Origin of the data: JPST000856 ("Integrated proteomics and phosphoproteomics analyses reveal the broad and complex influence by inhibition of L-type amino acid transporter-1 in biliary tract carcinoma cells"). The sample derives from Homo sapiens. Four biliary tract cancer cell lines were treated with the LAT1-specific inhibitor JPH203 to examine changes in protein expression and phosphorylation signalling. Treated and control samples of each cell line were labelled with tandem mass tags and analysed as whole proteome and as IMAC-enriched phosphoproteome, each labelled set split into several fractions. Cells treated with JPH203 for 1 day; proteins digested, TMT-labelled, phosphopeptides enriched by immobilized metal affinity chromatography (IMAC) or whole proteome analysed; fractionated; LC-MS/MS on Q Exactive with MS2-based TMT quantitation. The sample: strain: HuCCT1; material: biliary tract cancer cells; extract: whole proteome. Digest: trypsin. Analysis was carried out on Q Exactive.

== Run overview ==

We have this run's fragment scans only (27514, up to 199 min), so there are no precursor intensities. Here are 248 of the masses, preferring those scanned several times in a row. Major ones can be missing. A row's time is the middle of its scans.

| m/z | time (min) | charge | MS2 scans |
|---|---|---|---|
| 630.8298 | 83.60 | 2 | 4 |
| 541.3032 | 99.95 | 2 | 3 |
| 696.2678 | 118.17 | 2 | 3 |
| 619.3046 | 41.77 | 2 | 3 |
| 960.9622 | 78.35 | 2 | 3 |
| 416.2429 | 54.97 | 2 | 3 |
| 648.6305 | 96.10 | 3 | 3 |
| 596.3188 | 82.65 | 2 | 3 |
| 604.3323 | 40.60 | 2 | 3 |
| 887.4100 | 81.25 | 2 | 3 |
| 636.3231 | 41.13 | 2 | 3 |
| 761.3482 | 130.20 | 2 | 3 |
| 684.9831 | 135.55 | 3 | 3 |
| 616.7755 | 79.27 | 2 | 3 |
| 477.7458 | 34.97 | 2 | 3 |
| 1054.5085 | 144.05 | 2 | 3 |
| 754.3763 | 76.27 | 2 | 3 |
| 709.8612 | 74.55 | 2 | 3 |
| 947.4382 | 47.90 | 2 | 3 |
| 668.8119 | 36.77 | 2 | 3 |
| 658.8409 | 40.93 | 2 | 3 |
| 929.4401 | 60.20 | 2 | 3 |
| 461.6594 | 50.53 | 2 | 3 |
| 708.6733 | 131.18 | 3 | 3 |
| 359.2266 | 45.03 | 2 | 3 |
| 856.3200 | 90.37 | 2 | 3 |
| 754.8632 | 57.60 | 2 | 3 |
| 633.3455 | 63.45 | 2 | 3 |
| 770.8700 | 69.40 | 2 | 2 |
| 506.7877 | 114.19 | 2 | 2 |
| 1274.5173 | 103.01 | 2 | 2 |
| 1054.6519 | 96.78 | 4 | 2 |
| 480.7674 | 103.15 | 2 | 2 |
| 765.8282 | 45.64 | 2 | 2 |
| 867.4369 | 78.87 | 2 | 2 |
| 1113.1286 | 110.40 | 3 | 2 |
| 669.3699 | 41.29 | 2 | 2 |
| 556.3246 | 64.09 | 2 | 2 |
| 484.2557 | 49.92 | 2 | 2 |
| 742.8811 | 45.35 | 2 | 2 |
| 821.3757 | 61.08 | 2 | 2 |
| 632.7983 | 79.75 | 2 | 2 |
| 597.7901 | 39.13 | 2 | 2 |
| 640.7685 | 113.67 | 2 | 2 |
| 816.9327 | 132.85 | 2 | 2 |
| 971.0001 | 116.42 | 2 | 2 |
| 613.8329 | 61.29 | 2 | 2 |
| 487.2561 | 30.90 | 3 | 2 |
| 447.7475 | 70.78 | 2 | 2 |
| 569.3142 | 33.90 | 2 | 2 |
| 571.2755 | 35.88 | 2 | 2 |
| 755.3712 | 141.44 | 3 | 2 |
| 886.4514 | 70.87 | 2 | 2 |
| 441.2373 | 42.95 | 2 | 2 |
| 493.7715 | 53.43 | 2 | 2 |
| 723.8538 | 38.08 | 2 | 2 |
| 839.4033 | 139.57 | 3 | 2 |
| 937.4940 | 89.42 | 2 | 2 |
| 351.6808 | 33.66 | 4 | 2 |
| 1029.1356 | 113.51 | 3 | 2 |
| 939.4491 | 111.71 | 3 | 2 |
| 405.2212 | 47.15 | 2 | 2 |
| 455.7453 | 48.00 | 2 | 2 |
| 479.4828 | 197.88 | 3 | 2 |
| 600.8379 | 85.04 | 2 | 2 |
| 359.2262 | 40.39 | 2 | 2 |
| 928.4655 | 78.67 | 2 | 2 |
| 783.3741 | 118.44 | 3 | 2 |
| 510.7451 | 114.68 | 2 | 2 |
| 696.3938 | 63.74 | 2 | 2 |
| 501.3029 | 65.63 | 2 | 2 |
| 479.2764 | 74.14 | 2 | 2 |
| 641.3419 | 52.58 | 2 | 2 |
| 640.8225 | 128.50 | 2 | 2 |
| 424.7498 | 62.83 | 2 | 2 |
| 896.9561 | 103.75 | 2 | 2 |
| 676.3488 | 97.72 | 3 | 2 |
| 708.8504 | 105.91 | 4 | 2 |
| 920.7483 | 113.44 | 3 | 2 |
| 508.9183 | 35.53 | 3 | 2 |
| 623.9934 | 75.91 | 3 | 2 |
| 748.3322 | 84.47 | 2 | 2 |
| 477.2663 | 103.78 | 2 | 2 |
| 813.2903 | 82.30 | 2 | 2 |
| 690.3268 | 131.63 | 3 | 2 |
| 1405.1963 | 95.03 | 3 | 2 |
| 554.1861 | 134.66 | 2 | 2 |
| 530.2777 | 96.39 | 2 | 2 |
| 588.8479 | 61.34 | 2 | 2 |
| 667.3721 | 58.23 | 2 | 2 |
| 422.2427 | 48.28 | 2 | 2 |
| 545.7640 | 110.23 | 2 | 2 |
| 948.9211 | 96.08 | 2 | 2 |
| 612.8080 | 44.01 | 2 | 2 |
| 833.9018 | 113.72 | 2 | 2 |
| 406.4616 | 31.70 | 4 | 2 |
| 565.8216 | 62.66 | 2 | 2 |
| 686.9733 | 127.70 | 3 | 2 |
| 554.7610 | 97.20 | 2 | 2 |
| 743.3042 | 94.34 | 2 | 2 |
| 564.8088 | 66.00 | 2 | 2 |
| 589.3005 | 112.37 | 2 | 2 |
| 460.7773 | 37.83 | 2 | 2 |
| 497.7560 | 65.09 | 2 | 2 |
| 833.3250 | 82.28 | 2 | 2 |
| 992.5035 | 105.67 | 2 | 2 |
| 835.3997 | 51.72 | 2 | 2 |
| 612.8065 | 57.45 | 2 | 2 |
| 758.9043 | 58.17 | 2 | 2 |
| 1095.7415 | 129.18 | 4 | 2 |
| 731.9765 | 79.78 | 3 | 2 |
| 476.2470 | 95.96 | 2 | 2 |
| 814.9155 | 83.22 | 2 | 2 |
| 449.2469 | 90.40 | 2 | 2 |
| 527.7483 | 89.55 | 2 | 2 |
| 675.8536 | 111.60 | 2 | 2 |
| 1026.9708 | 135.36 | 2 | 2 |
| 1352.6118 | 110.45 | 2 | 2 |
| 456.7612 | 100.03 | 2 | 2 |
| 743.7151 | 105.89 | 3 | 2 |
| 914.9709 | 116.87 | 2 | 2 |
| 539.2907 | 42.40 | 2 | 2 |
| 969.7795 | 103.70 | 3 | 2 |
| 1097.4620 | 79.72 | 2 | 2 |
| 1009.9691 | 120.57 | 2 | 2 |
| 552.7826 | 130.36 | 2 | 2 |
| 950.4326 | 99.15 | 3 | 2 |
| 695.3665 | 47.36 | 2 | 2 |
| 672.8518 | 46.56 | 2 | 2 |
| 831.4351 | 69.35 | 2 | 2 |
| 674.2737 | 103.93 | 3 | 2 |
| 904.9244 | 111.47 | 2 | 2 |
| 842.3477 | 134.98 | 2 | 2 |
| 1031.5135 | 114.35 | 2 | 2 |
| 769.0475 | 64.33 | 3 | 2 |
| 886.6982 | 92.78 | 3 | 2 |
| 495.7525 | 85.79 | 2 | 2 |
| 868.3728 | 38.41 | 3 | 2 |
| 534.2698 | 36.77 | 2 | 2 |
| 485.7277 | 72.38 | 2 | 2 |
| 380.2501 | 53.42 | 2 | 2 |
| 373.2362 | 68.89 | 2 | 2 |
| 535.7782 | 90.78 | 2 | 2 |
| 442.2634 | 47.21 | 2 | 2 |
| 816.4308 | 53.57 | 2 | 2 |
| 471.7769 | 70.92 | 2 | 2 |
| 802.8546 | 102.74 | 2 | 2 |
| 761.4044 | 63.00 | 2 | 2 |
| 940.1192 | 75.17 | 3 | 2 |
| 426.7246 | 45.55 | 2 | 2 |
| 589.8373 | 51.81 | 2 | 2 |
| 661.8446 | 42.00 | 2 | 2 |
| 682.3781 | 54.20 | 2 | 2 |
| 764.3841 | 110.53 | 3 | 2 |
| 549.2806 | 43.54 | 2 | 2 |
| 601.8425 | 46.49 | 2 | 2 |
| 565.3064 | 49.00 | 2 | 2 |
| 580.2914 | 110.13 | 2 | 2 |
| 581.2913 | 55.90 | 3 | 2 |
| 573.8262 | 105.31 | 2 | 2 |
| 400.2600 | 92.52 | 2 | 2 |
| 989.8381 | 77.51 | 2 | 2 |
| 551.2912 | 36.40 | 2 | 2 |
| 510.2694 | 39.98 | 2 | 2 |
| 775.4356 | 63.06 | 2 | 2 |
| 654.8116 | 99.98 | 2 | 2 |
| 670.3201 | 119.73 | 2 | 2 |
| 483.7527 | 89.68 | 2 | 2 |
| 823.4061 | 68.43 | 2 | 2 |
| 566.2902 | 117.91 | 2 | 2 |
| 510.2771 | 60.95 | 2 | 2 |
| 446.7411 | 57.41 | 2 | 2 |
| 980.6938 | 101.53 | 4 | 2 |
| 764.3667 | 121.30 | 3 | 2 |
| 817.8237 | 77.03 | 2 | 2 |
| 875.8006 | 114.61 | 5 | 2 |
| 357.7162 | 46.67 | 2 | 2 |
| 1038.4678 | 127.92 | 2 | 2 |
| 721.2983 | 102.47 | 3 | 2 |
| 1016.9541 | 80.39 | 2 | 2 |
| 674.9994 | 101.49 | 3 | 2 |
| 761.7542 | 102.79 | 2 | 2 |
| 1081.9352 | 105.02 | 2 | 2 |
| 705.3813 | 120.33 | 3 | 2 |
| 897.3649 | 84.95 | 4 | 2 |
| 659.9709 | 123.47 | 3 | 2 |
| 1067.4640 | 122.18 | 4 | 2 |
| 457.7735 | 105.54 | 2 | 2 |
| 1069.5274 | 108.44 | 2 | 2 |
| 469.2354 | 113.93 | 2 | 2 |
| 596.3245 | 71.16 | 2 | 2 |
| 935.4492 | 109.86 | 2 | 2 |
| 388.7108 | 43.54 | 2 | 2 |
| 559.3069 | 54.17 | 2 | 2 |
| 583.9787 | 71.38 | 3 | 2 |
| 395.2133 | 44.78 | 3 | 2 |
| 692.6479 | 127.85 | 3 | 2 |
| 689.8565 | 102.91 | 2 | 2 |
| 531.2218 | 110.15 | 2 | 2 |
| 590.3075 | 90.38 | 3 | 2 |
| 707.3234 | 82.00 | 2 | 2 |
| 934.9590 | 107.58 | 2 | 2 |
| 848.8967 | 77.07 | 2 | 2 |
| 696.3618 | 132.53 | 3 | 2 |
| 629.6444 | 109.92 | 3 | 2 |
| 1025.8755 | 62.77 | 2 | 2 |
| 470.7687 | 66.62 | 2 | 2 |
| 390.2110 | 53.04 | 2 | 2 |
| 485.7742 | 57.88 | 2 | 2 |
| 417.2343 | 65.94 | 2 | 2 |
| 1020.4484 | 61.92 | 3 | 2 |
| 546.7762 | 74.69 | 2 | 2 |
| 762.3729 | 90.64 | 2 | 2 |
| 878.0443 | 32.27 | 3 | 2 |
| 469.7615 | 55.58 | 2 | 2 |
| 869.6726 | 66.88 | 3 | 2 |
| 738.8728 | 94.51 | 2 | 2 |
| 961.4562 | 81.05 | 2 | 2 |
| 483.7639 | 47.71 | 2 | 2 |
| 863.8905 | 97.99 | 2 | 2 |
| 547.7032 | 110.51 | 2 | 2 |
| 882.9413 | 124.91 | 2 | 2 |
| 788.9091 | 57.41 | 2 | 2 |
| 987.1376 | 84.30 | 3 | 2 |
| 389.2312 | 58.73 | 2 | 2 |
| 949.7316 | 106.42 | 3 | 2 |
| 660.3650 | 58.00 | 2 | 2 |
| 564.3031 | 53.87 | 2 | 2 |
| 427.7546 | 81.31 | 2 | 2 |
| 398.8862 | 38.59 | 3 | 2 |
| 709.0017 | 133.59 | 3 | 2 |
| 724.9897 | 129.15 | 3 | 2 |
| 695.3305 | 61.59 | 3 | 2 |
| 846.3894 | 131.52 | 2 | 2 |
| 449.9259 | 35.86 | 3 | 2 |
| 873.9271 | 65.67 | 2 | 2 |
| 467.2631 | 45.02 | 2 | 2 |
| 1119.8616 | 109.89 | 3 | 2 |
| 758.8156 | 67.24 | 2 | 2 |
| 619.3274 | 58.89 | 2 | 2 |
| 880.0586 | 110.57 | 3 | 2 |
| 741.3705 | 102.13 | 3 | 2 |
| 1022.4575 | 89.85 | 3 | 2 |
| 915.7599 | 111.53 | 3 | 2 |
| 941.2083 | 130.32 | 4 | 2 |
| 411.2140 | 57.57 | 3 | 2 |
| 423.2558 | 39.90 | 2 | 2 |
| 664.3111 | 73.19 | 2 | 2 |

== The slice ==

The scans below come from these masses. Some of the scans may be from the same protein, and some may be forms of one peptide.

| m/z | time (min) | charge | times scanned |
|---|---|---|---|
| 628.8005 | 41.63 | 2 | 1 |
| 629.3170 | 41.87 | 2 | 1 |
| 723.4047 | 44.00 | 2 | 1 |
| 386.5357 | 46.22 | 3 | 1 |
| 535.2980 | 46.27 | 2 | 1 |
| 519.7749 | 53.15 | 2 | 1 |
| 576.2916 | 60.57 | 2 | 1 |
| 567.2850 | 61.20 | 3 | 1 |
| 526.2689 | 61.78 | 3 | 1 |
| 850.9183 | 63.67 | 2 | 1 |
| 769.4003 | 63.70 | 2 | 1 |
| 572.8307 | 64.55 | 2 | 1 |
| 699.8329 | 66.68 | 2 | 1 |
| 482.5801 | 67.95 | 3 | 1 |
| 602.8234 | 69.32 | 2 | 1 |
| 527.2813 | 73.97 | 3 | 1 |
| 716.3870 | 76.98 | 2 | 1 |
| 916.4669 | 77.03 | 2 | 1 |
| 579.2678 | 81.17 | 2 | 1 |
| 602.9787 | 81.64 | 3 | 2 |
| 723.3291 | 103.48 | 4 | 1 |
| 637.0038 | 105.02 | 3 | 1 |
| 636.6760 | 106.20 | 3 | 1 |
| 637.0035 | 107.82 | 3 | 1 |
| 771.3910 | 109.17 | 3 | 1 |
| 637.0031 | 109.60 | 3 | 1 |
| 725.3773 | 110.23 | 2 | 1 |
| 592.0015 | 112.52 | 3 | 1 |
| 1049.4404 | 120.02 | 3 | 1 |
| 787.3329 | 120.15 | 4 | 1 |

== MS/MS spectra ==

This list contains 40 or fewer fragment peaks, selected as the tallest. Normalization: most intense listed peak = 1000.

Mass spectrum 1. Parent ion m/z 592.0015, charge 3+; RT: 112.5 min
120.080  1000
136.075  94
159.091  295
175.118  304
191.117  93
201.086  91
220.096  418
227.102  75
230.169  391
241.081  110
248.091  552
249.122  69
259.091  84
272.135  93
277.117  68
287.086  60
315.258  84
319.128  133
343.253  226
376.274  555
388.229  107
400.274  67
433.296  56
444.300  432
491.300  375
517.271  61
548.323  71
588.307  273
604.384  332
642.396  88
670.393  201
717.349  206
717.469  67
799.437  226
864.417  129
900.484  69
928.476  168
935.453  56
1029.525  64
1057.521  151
What each peak is:
- tag ion, 230.17
- a_1, 315.26
- b_1, 343.25
- y_1, 376.27
- b_2, 444.30
- y_2, 491.30
- y_3, 604.38
- a_4, 642.40
- b_4, 670.39
- y_4, 717.47
- b_5, 799.44
- a_6, 900.48
- b_6, 928.48
- a_7, 1029.53
- b_7, 1057.52
Match: [+229.1629]-LTPEEEEILN[+0.9840]K[+229.1629] - 99%

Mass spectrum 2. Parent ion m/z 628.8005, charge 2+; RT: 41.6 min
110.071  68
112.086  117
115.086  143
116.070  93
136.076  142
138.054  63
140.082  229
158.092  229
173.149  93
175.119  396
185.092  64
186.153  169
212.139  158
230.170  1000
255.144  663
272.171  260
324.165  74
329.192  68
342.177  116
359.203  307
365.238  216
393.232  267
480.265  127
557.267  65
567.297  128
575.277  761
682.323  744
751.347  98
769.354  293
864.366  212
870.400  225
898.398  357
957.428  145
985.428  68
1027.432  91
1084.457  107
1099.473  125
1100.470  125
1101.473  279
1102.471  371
What each peak is:
- immonium R-NH3, 112.09
- immonium Y, 136.08
- y_1-NH3, 158.09
- y_1, 175.12
- internal SP, 185.09
- tag ion, 230.17
- y_2-NH3, 255.14
- y_2, 272.17
- y_3-NH3, 342.18
- y_3, 359.20
- a_1, 365.24
- b_1, 393.23
- b_2, 480.27
- y_5-H2O, 557.27
- b_3, 567.30
- y_5, 575.28
- b_4, 682.32
- b_5-H2O, 751.35
- b_5, 769.35
- y_8, 864.37
- a_6, 870.40
- b_6, 898.40
- a_7, 957.43
- b_7, 985.43
Match: [+229.1629]-YSSDSESPR - 99%

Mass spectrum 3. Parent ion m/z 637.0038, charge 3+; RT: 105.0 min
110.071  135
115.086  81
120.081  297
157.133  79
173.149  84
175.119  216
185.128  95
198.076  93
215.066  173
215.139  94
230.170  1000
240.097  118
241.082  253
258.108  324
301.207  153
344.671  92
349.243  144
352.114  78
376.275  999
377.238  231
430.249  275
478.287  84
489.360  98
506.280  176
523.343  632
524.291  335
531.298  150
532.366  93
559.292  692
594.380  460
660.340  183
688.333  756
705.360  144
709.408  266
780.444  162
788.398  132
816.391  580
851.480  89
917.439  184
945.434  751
What each peak is:
- immonium F, 120.08
- internal LA-CO, 157.13
- internal LA, 185.13
- tag ion, 230.17
- internal EQ-H2O, 240.10
- internal EQ, 258.11
- b_1, 301.21
- y_1, 376.28
- b_2, 430.25
- y_2, 523.34
- a_3, 531.30
- b_3, 559.29
- y_3, 594.38
- a_4, 660.34
- b_4, 688.33
- y_4, 709.41
- y_5, 780.44
- a_5, 788.40
- b_5, 816.39
- y_6, 851.48
- a_6, 917.44
- b_6, 945.43
Match: [+229.1629]-AQ[+0.9840]Q[+0.9840]EQELAADAFK[+229.1629] - 99%

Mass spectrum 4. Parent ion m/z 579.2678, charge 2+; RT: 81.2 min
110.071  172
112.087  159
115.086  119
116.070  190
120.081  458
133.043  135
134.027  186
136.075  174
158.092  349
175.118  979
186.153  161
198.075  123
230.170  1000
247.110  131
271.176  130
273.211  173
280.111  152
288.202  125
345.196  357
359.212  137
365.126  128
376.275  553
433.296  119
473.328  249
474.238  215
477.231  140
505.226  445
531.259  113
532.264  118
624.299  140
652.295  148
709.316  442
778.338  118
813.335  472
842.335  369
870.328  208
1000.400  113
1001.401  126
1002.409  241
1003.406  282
What each peak is: none
Match: no confident match

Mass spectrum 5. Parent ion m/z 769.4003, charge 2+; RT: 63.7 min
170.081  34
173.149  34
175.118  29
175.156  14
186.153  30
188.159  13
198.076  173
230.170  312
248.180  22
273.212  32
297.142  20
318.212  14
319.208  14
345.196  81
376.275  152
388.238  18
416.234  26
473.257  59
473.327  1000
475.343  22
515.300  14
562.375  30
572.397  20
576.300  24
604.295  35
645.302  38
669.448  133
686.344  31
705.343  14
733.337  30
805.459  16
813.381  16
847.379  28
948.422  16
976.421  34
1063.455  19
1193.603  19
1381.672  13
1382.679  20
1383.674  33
What each peak is:
- tag ion, 230.17
- b_1, 345.20
- y_1, 376.28
- a_2, 388.24
- b_2, 416.23
- b_3, 473.26
- y_2, 475.34
- y_3, 562.38
- a_4, 576.30
- b_4, 604.30
- a_5, 705.34
- b_5, 733.34
- y_5, 805.46
- b_6, 847.38
- a_7, 948.42
- b_7, 976.42
- b_8, 1063.46
- y_9, 1193.60
Match: [+229.1629]-DAGMENESVK[+229.1629] - 99%

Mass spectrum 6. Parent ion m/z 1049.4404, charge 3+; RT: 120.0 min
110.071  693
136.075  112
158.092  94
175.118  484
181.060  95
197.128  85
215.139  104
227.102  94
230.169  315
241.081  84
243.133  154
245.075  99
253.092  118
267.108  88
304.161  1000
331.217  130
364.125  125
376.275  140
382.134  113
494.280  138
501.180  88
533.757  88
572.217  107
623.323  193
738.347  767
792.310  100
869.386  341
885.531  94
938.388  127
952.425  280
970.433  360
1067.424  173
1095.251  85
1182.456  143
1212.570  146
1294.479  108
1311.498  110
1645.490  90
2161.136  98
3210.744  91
What each peak is:
- immonium H, 110.07
- immonium Y, 136.08
- y_1-NH3, 158.09
- y_1, 175.12
- internal TL-H2O, 197.13
- internal TL, 215.14
- tag ion, 230.17
- internal LE, 243.13
- internal ED, 245.08
- internal DH, 253.09
- internal HE, 267.11
- y_2, 304.16
- b_1, 331.22
- internal EDH-H2O, 364.13
- internal EDH, 382.13
- b_2, 494.28
- b_3, 623.32
- b_4, 738.35
- b_5, 869.39
- y_7, 938.39
- b_6-H2O, 952.43
- b_6, 970.43
- y_8, 1067.42
- y_9, 1182.46
- b_8, 1212.57
- y_10-NH3, 1294.48
- y_10, 1311.50
Match: [+229.1629]-TYEDMTLEELEDHEDEFNEEDER - 99%

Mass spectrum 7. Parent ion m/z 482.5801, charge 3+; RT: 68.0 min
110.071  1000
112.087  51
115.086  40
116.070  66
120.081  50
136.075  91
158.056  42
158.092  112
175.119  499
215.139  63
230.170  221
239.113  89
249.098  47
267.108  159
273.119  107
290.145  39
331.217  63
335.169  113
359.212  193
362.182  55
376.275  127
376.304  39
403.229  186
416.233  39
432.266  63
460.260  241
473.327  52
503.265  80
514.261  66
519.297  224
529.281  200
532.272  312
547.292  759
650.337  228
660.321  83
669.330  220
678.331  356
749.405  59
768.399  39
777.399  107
What each peak is:
- immonium H, 110.07
- immonium R-NH3, 112.09
- y_1-NH3, 158.09
- y_1, 175.12
- tag ion, 230.17
- internal HE-CO, 239.11
- internal HE-H2O, 249.10
- internal HE, 267.11
- y_2-NH3, 273.12
- y_2, 290.15
- a_1, 331.22
- y_5 2+, 335.17
- b_1, 359.21
- y_3, 403.23
- a_2, 432.27
- b_2, 460.26
- y_4-H2O, 514.26
- a_3, 519.30
- b_3-H2O, 529.28
- y_4, 532.27
- b_3, 547.29
- a_4, 650.34
- b_4-H2O, 660.32
- y_5, 669.33
- b_4, 678.33
- a_5, 749.41
- y_6, 768.40
- b_5, 777.40
Match: [+229.1629]-ETSMVHELN[+0.9840]R - 99%

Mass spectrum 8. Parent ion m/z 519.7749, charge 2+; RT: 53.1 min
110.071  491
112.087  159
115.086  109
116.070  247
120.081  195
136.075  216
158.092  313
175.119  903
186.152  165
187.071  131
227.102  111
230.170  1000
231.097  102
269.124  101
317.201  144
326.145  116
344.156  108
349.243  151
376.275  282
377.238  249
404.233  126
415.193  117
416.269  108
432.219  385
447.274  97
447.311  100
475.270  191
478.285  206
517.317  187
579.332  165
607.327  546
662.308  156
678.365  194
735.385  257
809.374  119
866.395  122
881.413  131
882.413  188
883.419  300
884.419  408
What each peak is:
- immonium R-NH3, 112.09
- immonium F, 120.08
- y_1-NH3, 158.09
- y_1, 175.12
- internal GE, 187.07
- tag ion, 230.17
- internal TE, 231.10
- y_3-NH3, 344.16
- a_1, 349.24
- b_1, 377.24
- y_4-NH3, 415.19
- y_4, 432.22
- b_2, 478.29
- a_3, 579.33
- b_3, 607.33
- y_6, 662.31
- b_4, 678.37
- b_5, 735.39
Match: [+229.1629]-FTEAGER - 99%

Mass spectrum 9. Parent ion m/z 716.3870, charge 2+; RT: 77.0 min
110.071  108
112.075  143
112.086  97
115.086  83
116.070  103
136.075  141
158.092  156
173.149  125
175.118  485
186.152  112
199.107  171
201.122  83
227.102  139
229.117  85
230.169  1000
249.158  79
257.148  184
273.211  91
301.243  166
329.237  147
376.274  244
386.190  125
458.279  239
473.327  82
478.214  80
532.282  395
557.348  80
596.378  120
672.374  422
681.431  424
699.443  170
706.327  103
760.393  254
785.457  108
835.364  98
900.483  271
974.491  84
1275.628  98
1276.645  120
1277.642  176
What each peak is:
- immonium R-NH3, 112.09
- y_1-NH3, 158.09
- y_1, 175.12
- tag ion, 230.17
- a_1, 301.24
- b_1, 329.24
- b_2, 458.28
- y_4, 532.28
- b_3, 557.35
- b_4, 672.37
- y_6, 760.39
- b_5, 785.46
- b_6, 900.48
- y_8, 974.49
Match: [+229.1629]-VEVDLDQTQR - 99%

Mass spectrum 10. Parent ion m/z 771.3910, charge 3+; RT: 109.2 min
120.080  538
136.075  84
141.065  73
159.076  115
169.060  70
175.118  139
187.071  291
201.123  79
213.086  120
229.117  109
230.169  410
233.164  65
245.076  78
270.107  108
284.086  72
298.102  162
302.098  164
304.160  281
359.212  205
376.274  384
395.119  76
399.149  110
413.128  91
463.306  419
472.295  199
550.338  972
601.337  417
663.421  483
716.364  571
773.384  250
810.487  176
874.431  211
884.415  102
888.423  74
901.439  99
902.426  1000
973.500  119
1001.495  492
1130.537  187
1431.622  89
What each peak is:
- immonium F, 120.08
- internal GE-CO, 159.08
- internal GE-H2O, 169.06
- internal GE, 187.07
- internal LS, 201.12
- internal EV, 229.12
- tag ion, 230.17
- internal EN[+0.9840], 245.08
- internal EN[+0.9840]G-H2O, 284.09
- internal EN[+0.9840]G, 302.10
- b_1, 359.21
- y_1, 376.27
- y_2, 463.31
- b_2, 472.30
- y_3, 550.34
- b_3, 601.34
- y_4, 663.42
- b_4, 716.36
- b_5, 773.38
- y_5, 810.49
- a_6, 874.43
- b_6-H2O, 884.42
- b_6, 902.43
- a_7, 973.50
- b_7, 1001.50
- b_8, 1130.54
- b_11, 1431.62
Match: [+229.1629]-ELEN[+0.9840]GEVEGEDAFLSSK[+229.1629] - 99%

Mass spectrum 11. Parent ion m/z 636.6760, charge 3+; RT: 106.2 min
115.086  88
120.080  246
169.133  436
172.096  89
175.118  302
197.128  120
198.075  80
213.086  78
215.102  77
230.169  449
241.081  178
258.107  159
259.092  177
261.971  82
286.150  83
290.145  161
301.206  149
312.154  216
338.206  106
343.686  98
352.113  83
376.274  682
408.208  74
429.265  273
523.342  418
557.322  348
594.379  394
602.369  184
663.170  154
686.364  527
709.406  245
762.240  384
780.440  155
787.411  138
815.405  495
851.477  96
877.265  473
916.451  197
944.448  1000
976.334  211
Relative to scan 3, the neutral mass is about 0.98 Da lighter. The peaks in common include scan 3's b_1, y_1, y_2, y_3, y_4, y_5 and y_6. Shifted by that mass: that scan's b_2 to 429.27, b_5 to 815.41, b_6 to 944.45.
What each peak is:
- immonium F, 120.08
- tag ion, 230.17
- internal EQ[+0.9840]-H2O, 241.08
- internal QE, 258.11
- internal EQ[+0.9840], 259.09
- b_1, 301.21
- y_1, 376.27
- b_2, 429.27
- y_2, 523.34
- b_3, 557.32
- y_3, 594.38
- b_4, 686.36
- y_4, 709.41
- y_5, 780.44
- a_5, 787.41
- b_5, 815.41
- y_6, 851.48
- a_6, 916.45
- b_6, 944.45
Match: [+229.1629]-AQQEQ[+0.9840]ELAADAFK[+229.1629] - 99%

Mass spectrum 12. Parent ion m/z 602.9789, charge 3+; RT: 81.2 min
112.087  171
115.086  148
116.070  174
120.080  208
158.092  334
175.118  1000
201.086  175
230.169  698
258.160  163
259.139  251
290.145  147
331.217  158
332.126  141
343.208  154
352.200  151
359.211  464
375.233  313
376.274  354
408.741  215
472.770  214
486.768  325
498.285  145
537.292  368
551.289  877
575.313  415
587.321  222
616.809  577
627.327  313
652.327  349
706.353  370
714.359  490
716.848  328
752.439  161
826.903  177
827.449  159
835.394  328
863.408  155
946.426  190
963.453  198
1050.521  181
What each peak is:
- immonium R-NH3, 112.09
- y_1-NH3, 158.09
- y_1, 175.12
- internal AE, 201.09
- tag ion, 230.17
- b_2 2+, 258.16
- y_2-NH3, 259.14
- a_1, 331.22
- internal Q[+0.9840]MA, 332.13
- b_1, 359.21
- y_3, 375.23
- b_6 2+, 486.77
- b_2-NH3, 498.29
- b_7 2+, 551.29
- y_5, 575.31
- b_8 2+, 616.81
- b_3-NH3, 627.33
- b_9 2+, 652.33
- y_6, 706.35
- b_4-NH3, 714.36
- b_10 2+, 716.85
- b_5-NH3, 827.45
- y_7, 835.39
- y_8-NH3, 946.43
- y_8, 963.45
Match: [+229.1629]-ERESLQQ[+0.9840]MAEVTR - 99%

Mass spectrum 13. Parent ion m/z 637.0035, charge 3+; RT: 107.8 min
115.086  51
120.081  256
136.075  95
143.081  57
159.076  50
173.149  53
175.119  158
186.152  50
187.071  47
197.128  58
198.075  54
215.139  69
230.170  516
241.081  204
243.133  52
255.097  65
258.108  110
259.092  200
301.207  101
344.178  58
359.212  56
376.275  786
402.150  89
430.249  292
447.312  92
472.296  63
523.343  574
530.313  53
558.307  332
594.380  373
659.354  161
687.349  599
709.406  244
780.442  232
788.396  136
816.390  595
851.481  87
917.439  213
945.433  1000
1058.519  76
The same precursor as scan 3, but 3 min later. A modification may sit on another residue here, which would move the fragments between the two sites. Recurring here: scan 3's b_5, b_6, y_1, y_2, y_3, y_4, y_5 and y_6.
What each peak is:
- internal AA-CO, 115.09
- immonium F, 120.08
- internal AA, 143.08
- internal AD-CO, 159.08
- internal AD, 187.07
- internal EL-CO, 215.14
- tag ion, 230.17
- internal EQ[+0.9840]-H2O, 241.08
- internal EL, 243.13
- internal Q[+0.9840]Q, 258.11
- internal EQ[+0.9840], 259.09
- b_1, 301.21
- y_1, 376.28
- b_2, 430.25
- y_2, 523.34
- a_3, 530.31
- b_3, 558.31
- y_3, 594.38
- a_4, 659.35
- b_4, 687.35
- y_4, 709.41
- y_5, 780.44
- a_5, 788.40
- b_5, 816.39
- y_6, 851.48
- a_6, 917.44
- b_6, 945.43
- b_7, 1058.52
Match: [+229.1629]-AQ[+0.9840]QEQ[+0.9840]ELAADAFK[+229.1629] - 98%

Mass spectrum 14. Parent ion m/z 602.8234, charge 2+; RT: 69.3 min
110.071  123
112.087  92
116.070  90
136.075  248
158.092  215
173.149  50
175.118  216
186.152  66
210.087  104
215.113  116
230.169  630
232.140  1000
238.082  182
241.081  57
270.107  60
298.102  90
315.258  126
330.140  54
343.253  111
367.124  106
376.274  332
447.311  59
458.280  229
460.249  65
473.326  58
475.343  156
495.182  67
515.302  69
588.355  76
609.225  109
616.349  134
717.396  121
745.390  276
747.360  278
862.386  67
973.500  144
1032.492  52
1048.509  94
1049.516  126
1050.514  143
What each peak is:
- immonium R-NH3, 112.09
- y_1-NH3, 158.09
- y_1, 175.12
- y_2-NH3, 215.11
- tag ion, 230.17
- y_2, 232.14
- a_1, 315.26
- y_3-NH3, 330.14
- b_1, 343.25
- b_2, 458.28
- y_4, 460.25
- b_3, 515.30
- a_4, 588.36
- b_4, 616.35
- a_5, 717.40
- b_5, 745.39
- y_7, 747.36
- y_8, 862.39
- b_7, 973.50
Match: [+229.1629]-LDGTEIN[+0.9840]GR - 99%

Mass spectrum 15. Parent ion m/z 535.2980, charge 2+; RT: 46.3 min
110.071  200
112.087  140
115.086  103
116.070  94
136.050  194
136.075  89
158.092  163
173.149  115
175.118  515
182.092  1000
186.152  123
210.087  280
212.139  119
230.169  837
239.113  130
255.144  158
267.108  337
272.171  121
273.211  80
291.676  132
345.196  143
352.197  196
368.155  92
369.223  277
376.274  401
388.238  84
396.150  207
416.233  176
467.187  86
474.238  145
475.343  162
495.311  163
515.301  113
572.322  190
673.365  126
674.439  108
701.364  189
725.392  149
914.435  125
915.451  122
What each peak is:
- immonium R-NH3, 112.09
- y_1-NH3, 158.09
- y_1, 175.12
- tag ion, 230.17
- y_2-NH3, 255.14
- y_2, 272.17
- b_1, 345.20
- y_3-NH3, 352.20
- y_3, 369.22
- a_2, 388.24
- b_2, 416.23
- b_3, 515.30
- b_4, 572.32
- a_5, 673.37
- b_5, 701.36
- y_7, 725.39
Match: [+229.1629]-DAVGQ[+0.9840]PPR - 99%

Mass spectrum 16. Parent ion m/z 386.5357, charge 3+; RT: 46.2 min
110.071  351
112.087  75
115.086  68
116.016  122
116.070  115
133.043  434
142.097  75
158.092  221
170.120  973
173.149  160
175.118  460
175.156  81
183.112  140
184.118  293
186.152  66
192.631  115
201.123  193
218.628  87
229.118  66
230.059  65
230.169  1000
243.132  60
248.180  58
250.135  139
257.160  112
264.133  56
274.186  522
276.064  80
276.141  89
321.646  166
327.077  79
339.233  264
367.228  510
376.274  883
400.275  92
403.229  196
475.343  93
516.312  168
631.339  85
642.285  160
What each peak is: none
Match: unidentified

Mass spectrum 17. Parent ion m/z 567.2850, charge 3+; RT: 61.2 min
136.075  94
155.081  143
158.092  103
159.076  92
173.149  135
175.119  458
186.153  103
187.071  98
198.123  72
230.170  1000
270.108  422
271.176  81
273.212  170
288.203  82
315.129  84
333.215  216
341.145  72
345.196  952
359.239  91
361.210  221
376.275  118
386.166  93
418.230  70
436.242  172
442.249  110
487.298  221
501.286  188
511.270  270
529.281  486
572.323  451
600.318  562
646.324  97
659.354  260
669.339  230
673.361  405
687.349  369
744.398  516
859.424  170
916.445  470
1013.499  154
What each peak is:
- internal PG, 155.08
- y_1-NH3, 158.09
- internal SA, 159.08
- y_1, 175.12
- internal DA, 187.07
- tag ion, 230.17
- internal PGD, 270.11
- y_2-NH3, 271.18
- y_2, 288.20
- internal GEQ, 315.13
- internal PGDA, 341.15
- b_1, 345.20
- y_3, 359.24
- internal AGEQ, 386.17
- b_2, 442.25
- y_4, 487.30
- a_3, 501.29
- b_3-H2O, 511.27
- b_3, 529.28
- a_4, 572.32
- b_4, 600.32
- a_5, 659.35
- b_5-H2O, 669.34
- y_6, 673.36
- b_5, 687.35
- y_7, 744.40
- y_8, 859.42
- y_9, 916.45
- y_10, 1013.50
Match: [+229.1629]-DPSASPGDAGEQAIR - 99%

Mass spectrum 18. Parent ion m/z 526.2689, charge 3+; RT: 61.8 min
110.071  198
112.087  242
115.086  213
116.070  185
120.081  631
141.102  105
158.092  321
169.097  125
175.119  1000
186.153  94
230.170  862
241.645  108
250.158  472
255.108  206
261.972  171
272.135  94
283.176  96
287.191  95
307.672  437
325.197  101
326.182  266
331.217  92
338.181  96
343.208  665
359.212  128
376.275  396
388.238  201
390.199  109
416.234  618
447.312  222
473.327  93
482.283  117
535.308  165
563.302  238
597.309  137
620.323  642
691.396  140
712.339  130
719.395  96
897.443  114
What each peak is:
- immonium R-NH3, 112.09
- immonium F, 120.08
- internal PA-CO, 141.10
- y_1-NH3, 158.09
- internal PA, 169.10
- y_1, 175.12
- tag ion, 230.17
- y_4-NH3 2+, 241.65
- y_4 2+, 250.16
- internal DR, 272.14
- b_1, 287.19
- y_5 2+, 307.67
- y_3-H2O, 325.20
- y_3-NH3, 326.18
- y_3, 343.21
- a_2, 388.24
- b_2, 416.23
- y_4-NH3, 482.28
- a_3, 535.31
- b_3, 563.30
- y_5-NH3, 597.31
- b_4, 620.32
- a_5, 691.40
- y_6-NH3, 712.34
- b_5, 719.40
Match: [+229.1629]-GEFGVEDDRPAR - 99%

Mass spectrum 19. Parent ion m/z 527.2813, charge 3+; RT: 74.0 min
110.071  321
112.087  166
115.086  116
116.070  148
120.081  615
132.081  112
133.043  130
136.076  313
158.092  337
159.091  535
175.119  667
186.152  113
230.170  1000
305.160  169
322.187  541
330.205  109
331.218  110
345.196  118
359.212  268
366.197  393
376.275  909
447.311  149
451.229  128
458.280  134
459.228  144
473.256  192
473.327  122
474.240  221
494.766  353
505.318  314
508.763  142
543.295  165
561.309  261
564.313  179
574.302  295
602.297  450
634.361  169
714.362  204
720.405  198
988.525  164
What each peak is:
- immonium R-NH3, 112.09
- immonium F, 120.08
- y_1-NH3, 158.09
- y_1, 175.12
- tag ion, 230.17
- y_2-NH3, 305.16
- y_2, 322.19
- a_1, 331.22
- b_1, 359.21
- b_4 2+, 366.20
- y_3, 451.23
- b_6 2+, 459.23
- b_7 2+, 508.76
- y_4, 564.31
- b_4-NH3, 714.36
- y_6, 720.41
Match: [+229.1629]-ERTN[+0.9840]EGVIEFR - 95%

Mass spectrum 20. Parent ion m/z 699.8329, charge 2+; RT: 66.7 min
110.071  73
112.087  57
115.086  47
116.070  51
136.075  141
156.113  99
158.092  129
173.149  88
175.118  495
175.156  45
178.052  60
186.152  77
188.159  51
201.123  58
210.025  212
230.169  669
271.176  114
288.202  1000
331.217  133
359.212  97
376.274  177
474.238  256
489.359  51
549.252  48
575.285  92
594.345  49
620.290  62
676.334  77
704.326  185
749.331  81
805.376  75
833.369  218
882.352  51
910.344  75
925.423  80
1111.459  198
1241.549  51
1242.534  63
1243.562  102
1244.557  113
What each peak is:
- immonium R-NH3, 112.09
- immonium Y, 136.08
- y_1-NH3, 158.09
- y_1, 175.12
- tag ion, 230.17
- y_2-NH3, 271.18
- y_2, 288.20
- a_1, 331.22
- b_1, 359.21
- b_2, 474.24
- b_3, 575.29
- a_4, 676.33
- b_4, 704.33
- a_5, 805.38
- b_5, 833.37
- y_7, 925.42
- b_7, 1111.46
Match: [+229.1629]-EDTEEYN[+0.9840]LR - 99%

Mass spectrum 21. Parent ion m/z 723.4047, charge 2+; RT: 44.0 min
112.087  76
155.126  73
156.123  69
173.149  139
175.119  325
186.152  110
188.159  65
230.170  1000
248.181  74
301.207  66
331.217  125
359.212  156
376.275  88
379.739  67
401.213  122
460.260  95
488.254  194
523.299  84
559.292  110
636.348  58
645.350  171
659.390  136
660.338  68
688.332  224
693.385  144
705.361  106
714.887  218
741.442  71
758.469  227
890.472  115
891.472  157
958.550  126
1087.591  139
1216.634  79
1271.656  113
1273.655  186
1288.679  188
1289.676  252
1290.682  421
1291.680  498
What each peak is:
- immonium R-NH3, 112.09
- y_1, 175.12
- tag ion, 230.17
- a_1, 331.22
- b_1, 359.21
- y_4 2+, 379.74
- y_3, 401.21
- a_2, 460.26
- b_2, 488.25
- b_5 2+, 523.30
- b_3, 559.29
- b_7 2+, 636.35
- a_4, 660.34
- b_4, 688.33
- precursor-NH3 2+, 714.89
- y_4-NH3, 741.44
- y_4, 758.47
- y_6, 958.55
- y_7, 1087.59
Match: [+229.1629]-EEAEK[+229.1629]PER - 99%

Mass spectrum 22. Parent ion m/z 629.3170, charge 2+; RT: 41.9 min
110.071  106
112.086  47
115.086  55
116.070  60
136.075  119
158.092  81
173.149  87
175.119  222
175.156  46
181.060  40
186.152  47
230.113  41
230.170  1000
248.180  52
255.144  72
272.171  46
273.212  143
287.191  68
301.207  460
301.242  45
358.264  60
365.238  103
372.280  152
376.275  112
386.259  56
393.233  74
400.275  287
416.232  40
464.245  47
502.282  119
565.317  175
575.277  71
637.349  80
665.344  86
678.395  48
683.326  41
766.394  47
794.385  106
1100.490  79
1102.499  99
What each peak is:
- immonium R-NH3, 112.09
- immonium Y, 136.08
- y_1-NH3, 158.09
- y_1, 175.12
- tag ion, 230.17
- a_1, 273.21
- b_1, 301.21
- y_4, 464.25
- b_3, 502.28
- y_5-H2O, 575.28
- a_4, 637.35
- b_4, 665.34
- a_5, 766.39
- b_5, 794.39
Match: [+229.1629]-ASNYQ[+0.9840]STTR - 99%

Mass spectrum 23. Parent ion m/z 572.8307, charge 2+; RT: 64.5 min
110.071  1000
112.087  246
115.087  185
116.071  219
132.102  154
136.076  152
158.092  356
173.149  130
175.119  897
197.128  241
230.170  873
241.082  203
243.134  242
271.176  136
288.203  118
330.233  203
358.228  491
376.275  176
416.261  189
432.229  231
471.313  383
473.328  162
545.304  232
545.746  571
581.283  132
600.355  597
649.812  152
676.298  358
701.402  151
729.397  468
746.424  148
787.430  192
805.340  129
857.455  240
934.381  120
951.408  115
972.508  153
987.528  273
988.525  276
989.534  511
What each peak is:
- immonium R-NH3, 112.09
- y_1-NH3, 158.09
- y_1, 175.12
- tag ion, 230.17
- y_2-NH3, 271.18
- y_2, 288.20
- a_1, 330.23
- b_1, 358.23
- y_3, 416.26
- b_2, 471.31
- y_4, 545.30
- b_3, 600.36
- a_4, 701.40
- b_4, 729.40
- y_6, 787.43
- b_5, 857.46
Match: [+229.1629]-QLEEQLR - 90%

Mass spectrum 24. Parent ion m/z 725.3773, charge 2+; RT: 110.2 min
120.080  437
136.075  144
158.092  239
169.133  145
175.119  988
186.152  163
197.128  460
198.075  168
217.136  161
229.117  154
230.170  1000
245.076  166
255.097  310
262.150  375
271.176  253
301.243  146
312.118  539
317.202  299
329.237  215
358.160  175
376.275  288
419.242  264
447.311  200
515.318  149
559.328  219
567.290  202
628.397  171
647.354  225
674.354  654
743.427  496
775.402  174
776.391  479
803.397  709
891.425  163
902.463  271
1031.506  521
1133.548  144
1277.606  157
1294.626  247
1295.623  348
What each peak is:
- y_1-NH3, 158.09
- y_1, 175.12
- internal Q[+0.9840]V, 229.12
- tag ion, 230.17
- internal ED, 245.08
- y_2-NH3, 271.18
- b_1, 317.20
- internal LED, 358.16
- y_3, 419.24
- b_3, 559.33
- y_5, 647.35
- b_4, 674.35
- a_5, 775.40
- y_6, 776.39
- b_5, 803.40
- y_7, 891.43
- b_6, 902.46
- b_7, 1031.51
- y_9, 1133.55
Match: [+229.1629]-SLEDQ[+0.9840]VEMLR - 99%

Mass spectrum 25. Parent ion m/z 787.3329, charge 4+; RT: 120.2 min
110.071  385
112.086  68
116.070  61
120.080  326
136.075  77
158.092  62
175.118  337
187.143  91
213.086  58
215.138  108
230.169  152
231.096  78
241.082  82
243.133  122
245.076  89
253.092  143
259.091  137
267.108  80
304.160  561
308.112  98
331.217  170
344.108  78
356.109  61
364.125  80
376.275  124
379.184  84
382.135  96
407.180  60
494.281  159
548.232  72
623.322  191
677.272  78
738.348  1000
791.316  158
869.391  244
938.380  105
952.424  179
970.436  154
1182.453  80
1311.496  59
The same neutral mass as scan 6, in a different charge state and at about the same time. Recurring here: scan 6's b_4, b_5, b_6, y_1, y_2, y_7, y_9 and y_10.
What each peak is:
- immonium H, 110.07
- immonium R-NH3, 112.09
- immonium F, 120.08
- immonium Y, 136.08
- y_1-NH3, 158.09
- y_1, 175.12
- internal TL-CO, 187.14
- internal TL, 215.14
- tag ion, 230.17
- internal EE-CO, 231.10
- internal EE-H2O, 241.08
- internal LE, 243.13
- internal ED, 245.08
- internal DH, 253.09
- internal EE, 259.09
- internal HE, 267.11
- y_2, 304.16
- b_1, 331.22
- internal EDH-H2O, 364.13
- internal EDH, 382.14
- b_2, 494.28
- y_4, 548.23
- b_3, 623.32
- y_5, 677.27
- b_4, 738.35
- y_6, 791.32
- b_5, 869.39
- y_7, 938.38
- b_6-H2O, 952.42
- b_6, 970.44
- y_9, 1182.45
- y_10, 1311.50
Match: [+229.1629]-TYEDMTLEELEDHEDEFNEEDER - 99%

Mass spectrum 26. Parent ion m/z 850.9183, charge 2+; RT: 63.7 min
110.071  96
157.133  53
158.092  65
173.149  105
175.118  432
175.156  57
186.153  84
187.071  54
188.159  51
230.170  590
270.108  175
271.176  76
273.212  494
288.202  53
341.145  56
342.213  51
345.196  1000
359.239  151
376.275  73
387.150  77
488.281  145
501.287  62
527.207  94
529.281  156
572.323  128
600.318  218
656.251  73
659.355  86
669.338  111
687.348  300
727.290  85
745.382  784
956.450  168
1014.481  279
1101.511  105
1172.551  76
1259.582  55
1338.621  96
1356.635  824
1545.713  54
Against scan 17, the neutral mass is about 0.99 Da heavier. The peaks in common include scan 17's b_1, b_3, b_4, b_5, y_1, y_2 and y_3. Moved by the same mass: scan 17's y_4 to 488.28, y_7 to 745.38, y_10 to 1014.48.
What each peak is:
- y_1-NH3, 158.09
- y_1, 175.12
- internal DA, 187.07
- tag ion, 230.17
- internal PGD, 270.11
- y_2-NH3, 271.18
- y_2, 288.20
- internal PGDA, 341.15
- y_3-NH3, 342.21
- b_1, 345.20
- y_3, 359.24
- internal AGEQ[+0.9840], 387.15
- y_4, 488.28
- a_3, 501.29
- internal PGDAGE, 527.21
- b_3, 529.28
- a_4, 572.32
- b_4, 600.32
- a_5, 659.36
- b_5-H2O, 669.34
- b_5, 687.35
- y_7, 745.38
- b_8, 956.45
- y_10, 1014.48
- y_11, 1101.51
- y_12, 1172.55
- y_13, 1259.58
- y_14-H2O, 1338.62
- y_14, 1356.64
Match: [+229.1629]-DPSASPGDAGEQ[+0.9840]AIR - 99%

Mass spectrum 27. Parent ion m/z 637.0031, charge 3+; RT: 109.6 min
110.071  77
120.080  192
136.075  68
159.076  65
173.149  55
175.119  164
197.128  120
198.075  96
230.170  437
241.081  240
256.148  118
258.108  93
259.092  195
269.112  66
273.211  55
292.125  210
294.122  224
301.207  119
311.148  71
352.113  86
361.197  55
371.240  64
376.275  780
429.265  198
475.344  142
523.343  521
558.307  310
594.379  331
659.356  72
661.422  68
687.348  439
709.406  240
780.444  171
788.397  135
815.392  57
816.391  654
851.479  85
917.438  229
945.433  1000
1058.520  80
Same precursor as scan 13, but 2 min later. A modification may sit on another residue here, which would move the fragments between the two sites. The peaks in common include that scan's b_6, b_7, y_1, y_2, y_3, y_4, y_5 and y_6.
What each peak is:
- immonium F, 120.08
- tag ion, 230.17
- internal Q[+0.9840]E-H2O, 241.08
- internal QQ[+0.9840], 258.11
- internal Q[+0.9840]E, 259.09
- a_1, 273.21
- b_1, 301.21
- y_1, 376.28
- b_2, 429.27
- y_2, 523.34
- b_3, 558.31
- y_3, 594.38
- a_4, 659.36
- b_4, 687.35
- y_4, 709.41
- y_5, 780.44
- a_5, 788.40
- b_5, 816.39
- y_6, 851.48
- a_6, 917.44
- b_6, 945.43
- b_7, 1058.52
Match: [+229.1629]-AQQ[+0.9840]EQ[+0.9840]ELAADAFK[+229.1629] - 98%

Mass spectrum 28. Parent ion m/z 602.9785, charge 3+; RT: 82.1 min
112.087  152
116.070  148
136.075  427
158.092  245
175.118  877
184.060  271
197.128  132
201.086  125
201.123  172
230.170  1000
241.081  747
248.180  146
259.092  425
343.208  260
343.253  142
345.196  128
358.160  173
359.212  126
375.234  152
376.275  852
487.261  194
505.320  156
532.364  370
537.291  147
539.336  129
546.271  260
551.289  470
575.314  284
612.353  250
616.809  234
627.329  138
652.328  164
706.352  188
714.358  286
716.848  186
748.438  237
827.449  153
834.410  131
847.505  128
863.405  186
What each peak is: none
Match: unknown

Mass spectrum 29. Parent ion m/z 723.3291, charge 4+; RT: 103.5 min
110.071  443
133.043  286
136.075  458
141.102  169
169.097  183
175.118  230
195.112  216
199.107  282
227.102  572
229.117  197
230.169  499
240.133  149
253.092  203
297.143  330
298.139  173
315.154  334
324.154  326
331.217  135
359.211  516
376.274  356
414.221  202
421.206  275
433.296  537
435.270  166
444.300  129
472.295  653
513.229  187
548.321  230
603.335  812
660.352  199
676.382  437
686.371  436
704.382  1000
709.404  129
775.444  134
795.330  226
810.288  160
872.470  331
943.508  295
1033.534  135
What each peak is:
- immonium H, 110.07
- immonium C(cam), 133.04
- tag ion, 230.17
- internal PAA, 240.13
- internal PEA, 298.14
- internal PEP, 324.15
- a_1, 331.22
- b_1, 359.21
- internal PEPP, 421.21
- a_2, 444.30
- b_2, 472.30
- y_4, 513.23
- b_3, 603.34
- a_4, 676.38
- b_4-H2O, 686.37
- b_4, 704.38
- b_6, 872.47
- b_7, 943.51
Match: [+229.1629]-ELMTPAAC[+57.0215]PEPPPEAPTEDDHDEL - 90%

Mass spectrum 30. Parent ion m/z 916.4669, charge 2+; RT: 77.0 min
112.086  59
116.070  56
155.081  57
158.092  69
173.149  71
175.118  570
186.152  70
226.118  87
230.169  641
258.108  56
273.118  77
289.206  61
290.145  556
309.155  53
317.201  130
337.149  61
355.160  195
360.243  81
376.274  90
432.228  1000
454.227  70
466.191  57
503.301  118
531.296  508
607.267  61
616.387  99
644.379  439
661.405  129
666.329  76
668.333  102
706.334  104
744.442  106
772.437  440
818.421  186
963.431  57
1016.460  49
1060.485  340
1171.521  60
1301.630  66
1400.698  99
What each peak is:
- immonium R-NH3, 112.09
- internal PG, 155.08
- y_1-NH3, 158.09
- y_1, 175.12
- internal QP, 226.12
- tag ion, 230.17
- internal GAE, 258.11
- y_2-NH3, 273.12
- a_1, 289.21
- y_2, 290.15
- b_1, 317.20
- internal PGAE, 355.16
- b_2, 432.23
- internal PGAEV, 454.23
- a_3, 503.30
- b_3, 531.30
- y_5, 607.27
- a_4, 616.39
- b_4, 644.38
- y_6, 706.33
- a_5, 744.44
- b_5, 772.44
- y_9, 963.43
- y_10, 1060.49
- y_11-NH3, 1171.52
- y_12, 1301.63
- y_13, 1400.70
Match: [+229.1629]-SDVLQPGAEVTTDDR - 99%

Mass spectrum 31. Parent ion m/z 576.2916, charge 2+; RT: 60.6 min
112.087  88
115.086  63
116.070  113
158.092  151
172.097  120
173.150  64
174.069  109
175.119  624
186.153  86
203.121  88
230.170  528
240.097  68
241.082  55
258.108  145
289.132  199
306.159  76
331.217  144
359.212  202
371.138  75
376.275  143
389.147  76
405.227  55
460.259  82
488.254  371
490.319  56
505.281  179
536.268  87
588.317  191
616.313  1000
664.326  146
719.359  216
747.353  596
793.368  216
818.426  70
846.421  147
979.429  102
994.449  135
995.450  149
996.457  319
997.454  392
What each peak is:
- immonium R-NH3, 112.09
- y_1-NH3, 158.09
- y_1, 175.12
- tag ion, 230.17
- internal Q[+0.9840]Q, 258.11
- y_2-NH3, 289.13
- y_2, 306.16
- a_1, 331.22
- b_1, 359.21
- internal Q[+0.9840]QM, 389.15
- y_3, 405.23
- a_2, 460.26
- b_2, 488.25
- y_4, 536.27
- a_3, 588.32
- b_3, 616.31
- y_5, 664.33
- a_4, 719.36
- b_4, 747.35
- y_6, 793.37
- a_5, 818.43
- b_5, 846.42
Match: [+229.1629]-EQ[+0.9840]QMVMR - 99%

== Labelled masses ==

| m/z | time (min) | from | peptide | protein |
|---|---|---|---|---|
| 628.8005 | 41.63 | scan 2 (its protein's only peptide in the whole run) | [+229.1629]-YSSDSESPR | NGRN (rests on one peptide) |
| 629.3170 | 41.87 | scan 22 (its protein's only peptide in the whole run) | [+229.1629]-ASNYQ[+0.9840]STTR | CFAP20 (rests on one peptide) |
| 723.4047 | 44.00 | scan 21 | [+229.1629]-EEAEK[+229.1629]PER | PRKCSH |
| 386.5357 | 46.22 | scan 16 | no label | - |
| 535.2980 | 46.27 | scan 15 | [+229.1629]-DAVGQ[+0.9840]PPR | SUN1 (or a close relative) |
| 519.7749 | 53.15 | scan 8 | [+229.1629]-FTEAGER | MRPL24 |
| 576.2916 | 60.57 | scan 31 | [+229.1629]-EQ[+0.9840]QMVMR | SEC61A1 (or a close relative) |
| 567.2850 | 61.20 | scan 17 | [+229.1629]-DPSASPGDAGEQAIR | VCL |
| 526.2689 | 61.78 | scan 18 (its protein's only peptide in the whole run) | [+229.1629]-GEFGVEDDRPAR | GCC1 (rests on one peptide) |
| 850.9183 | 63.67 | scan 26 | [+229.1629]-DPSASPGDAGEQ[+0.9840]AIR | VCL |
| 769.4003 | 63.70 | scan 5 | [+229.1629]-DAGMENESVK[+229.1629] | LUZP1 |
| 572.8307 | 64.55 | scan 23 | [+229.1629]-QLEEQLR | - |
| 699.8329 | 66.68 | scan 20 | [+229.1629]-EDTEEYN[+0.9840]LR | HNRNPA3 |
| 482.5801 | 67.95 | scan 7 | [+229.1629]-ETSMVHELN[+0.9840]R | SEC61A1 |
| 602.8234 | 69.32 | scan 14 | [+229.1629]-LDGTEIN[+0.9840]GR | SRSF6 |
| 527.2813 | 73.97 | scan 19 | [+229.1629]-ERTN[+0.9840]EGVIEFR | SRSF6 |
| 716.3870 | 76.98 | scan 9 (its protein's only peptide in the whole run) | [+229.1629]-VEVDLDQTQR | GALNT5 (rests on one peptide) |
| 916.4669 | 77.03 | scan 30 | [+229.1629]-SDVLQPGAEVTTDDR | SEC24C |
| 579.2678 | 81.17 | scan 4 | no label | - |
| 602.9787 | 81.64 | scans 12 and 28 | [+229.1629]-ERESLQQ[+0.9840]MAEVTR | PRKCSH |
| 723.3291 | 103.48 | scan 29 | [+229.1629]-ELMTPAAC[+57.0215]PEPPPEAPTEDDHDEL | PRKCSH |
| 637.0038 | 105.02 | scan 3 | [+229.1629]-AQ[+0.9840]Q[+0.9840]EQELAADAFK[+229.1629] | PRKCSH |
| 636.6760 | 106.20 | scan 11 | [+229.1629]-AQQEQ[+0.9840]ELAADAFK[+229.1629] | PRKCSH |
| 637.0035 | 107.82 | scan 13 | [+229.1629]-AQ[+0.9840]QEQ[+0.9840]ELAADAFK[+229.1629] | PRKCSH |
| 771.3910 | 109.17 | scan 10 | [+229.1629]-ELEN[+0.9840]GEVEGEDAFLSSK[+229.1629] | LUZP1 |
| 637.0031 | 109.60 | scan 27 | [+229.1629]-AQQ[+0.9840]EQ[+0.9840]ELAADAFK[+229.1629] | PRKCSH |
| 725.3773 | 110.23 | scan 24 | [+229.1629]-SLEDQ[+0.9840]VEMLR | PRKCSH |
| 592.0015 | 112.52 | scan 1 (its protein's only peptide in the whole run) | [+229.1629]-LTPEEEEILN[+0.9840]K[+229.1629] | RPS8 (rests on one peptide) |
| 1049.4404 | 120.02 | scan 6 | [+229.1629]-TYEDMTLEELEDHEDEFNEEDER | PDCL3 |
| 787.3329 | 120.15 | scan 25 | [+229.1629]-TYEDMTLEELEDHEDEFNEEDER | PDCL3 |

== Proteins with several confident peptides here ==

- Scans 3, 11, 12, 13, 21, 24, 27 and 29: 5 peptides of Glucosidase 2 subunit beta (PRKCSH, P14314). These scans cover residues 123-135, 168-177, 181-188, 207-219 and 505-528 of its 528 residues.
- Scans 5 and 10: 2 peptides of Leucine zipper protein 1 (LUZP1, Q86V48). These scans cover residues 352-368 and 710-719 of its 1076 residues.
- Scans 7 and 31: 2 peptides of Protein transport protein Sec61 subunit alpha isoform 1 (SEC61A1, P61619). These scans cover residues 396-402 and 406-415 of its 476 residues. 1 of the peptides could also come from a close relative.
- Scans 14 and 19: 2 peptides of Serine/arginine-rich splicing factor 6 (SRSF6, Q13247). These scans cover residues 144-154 and 166-174 of its 344 residues.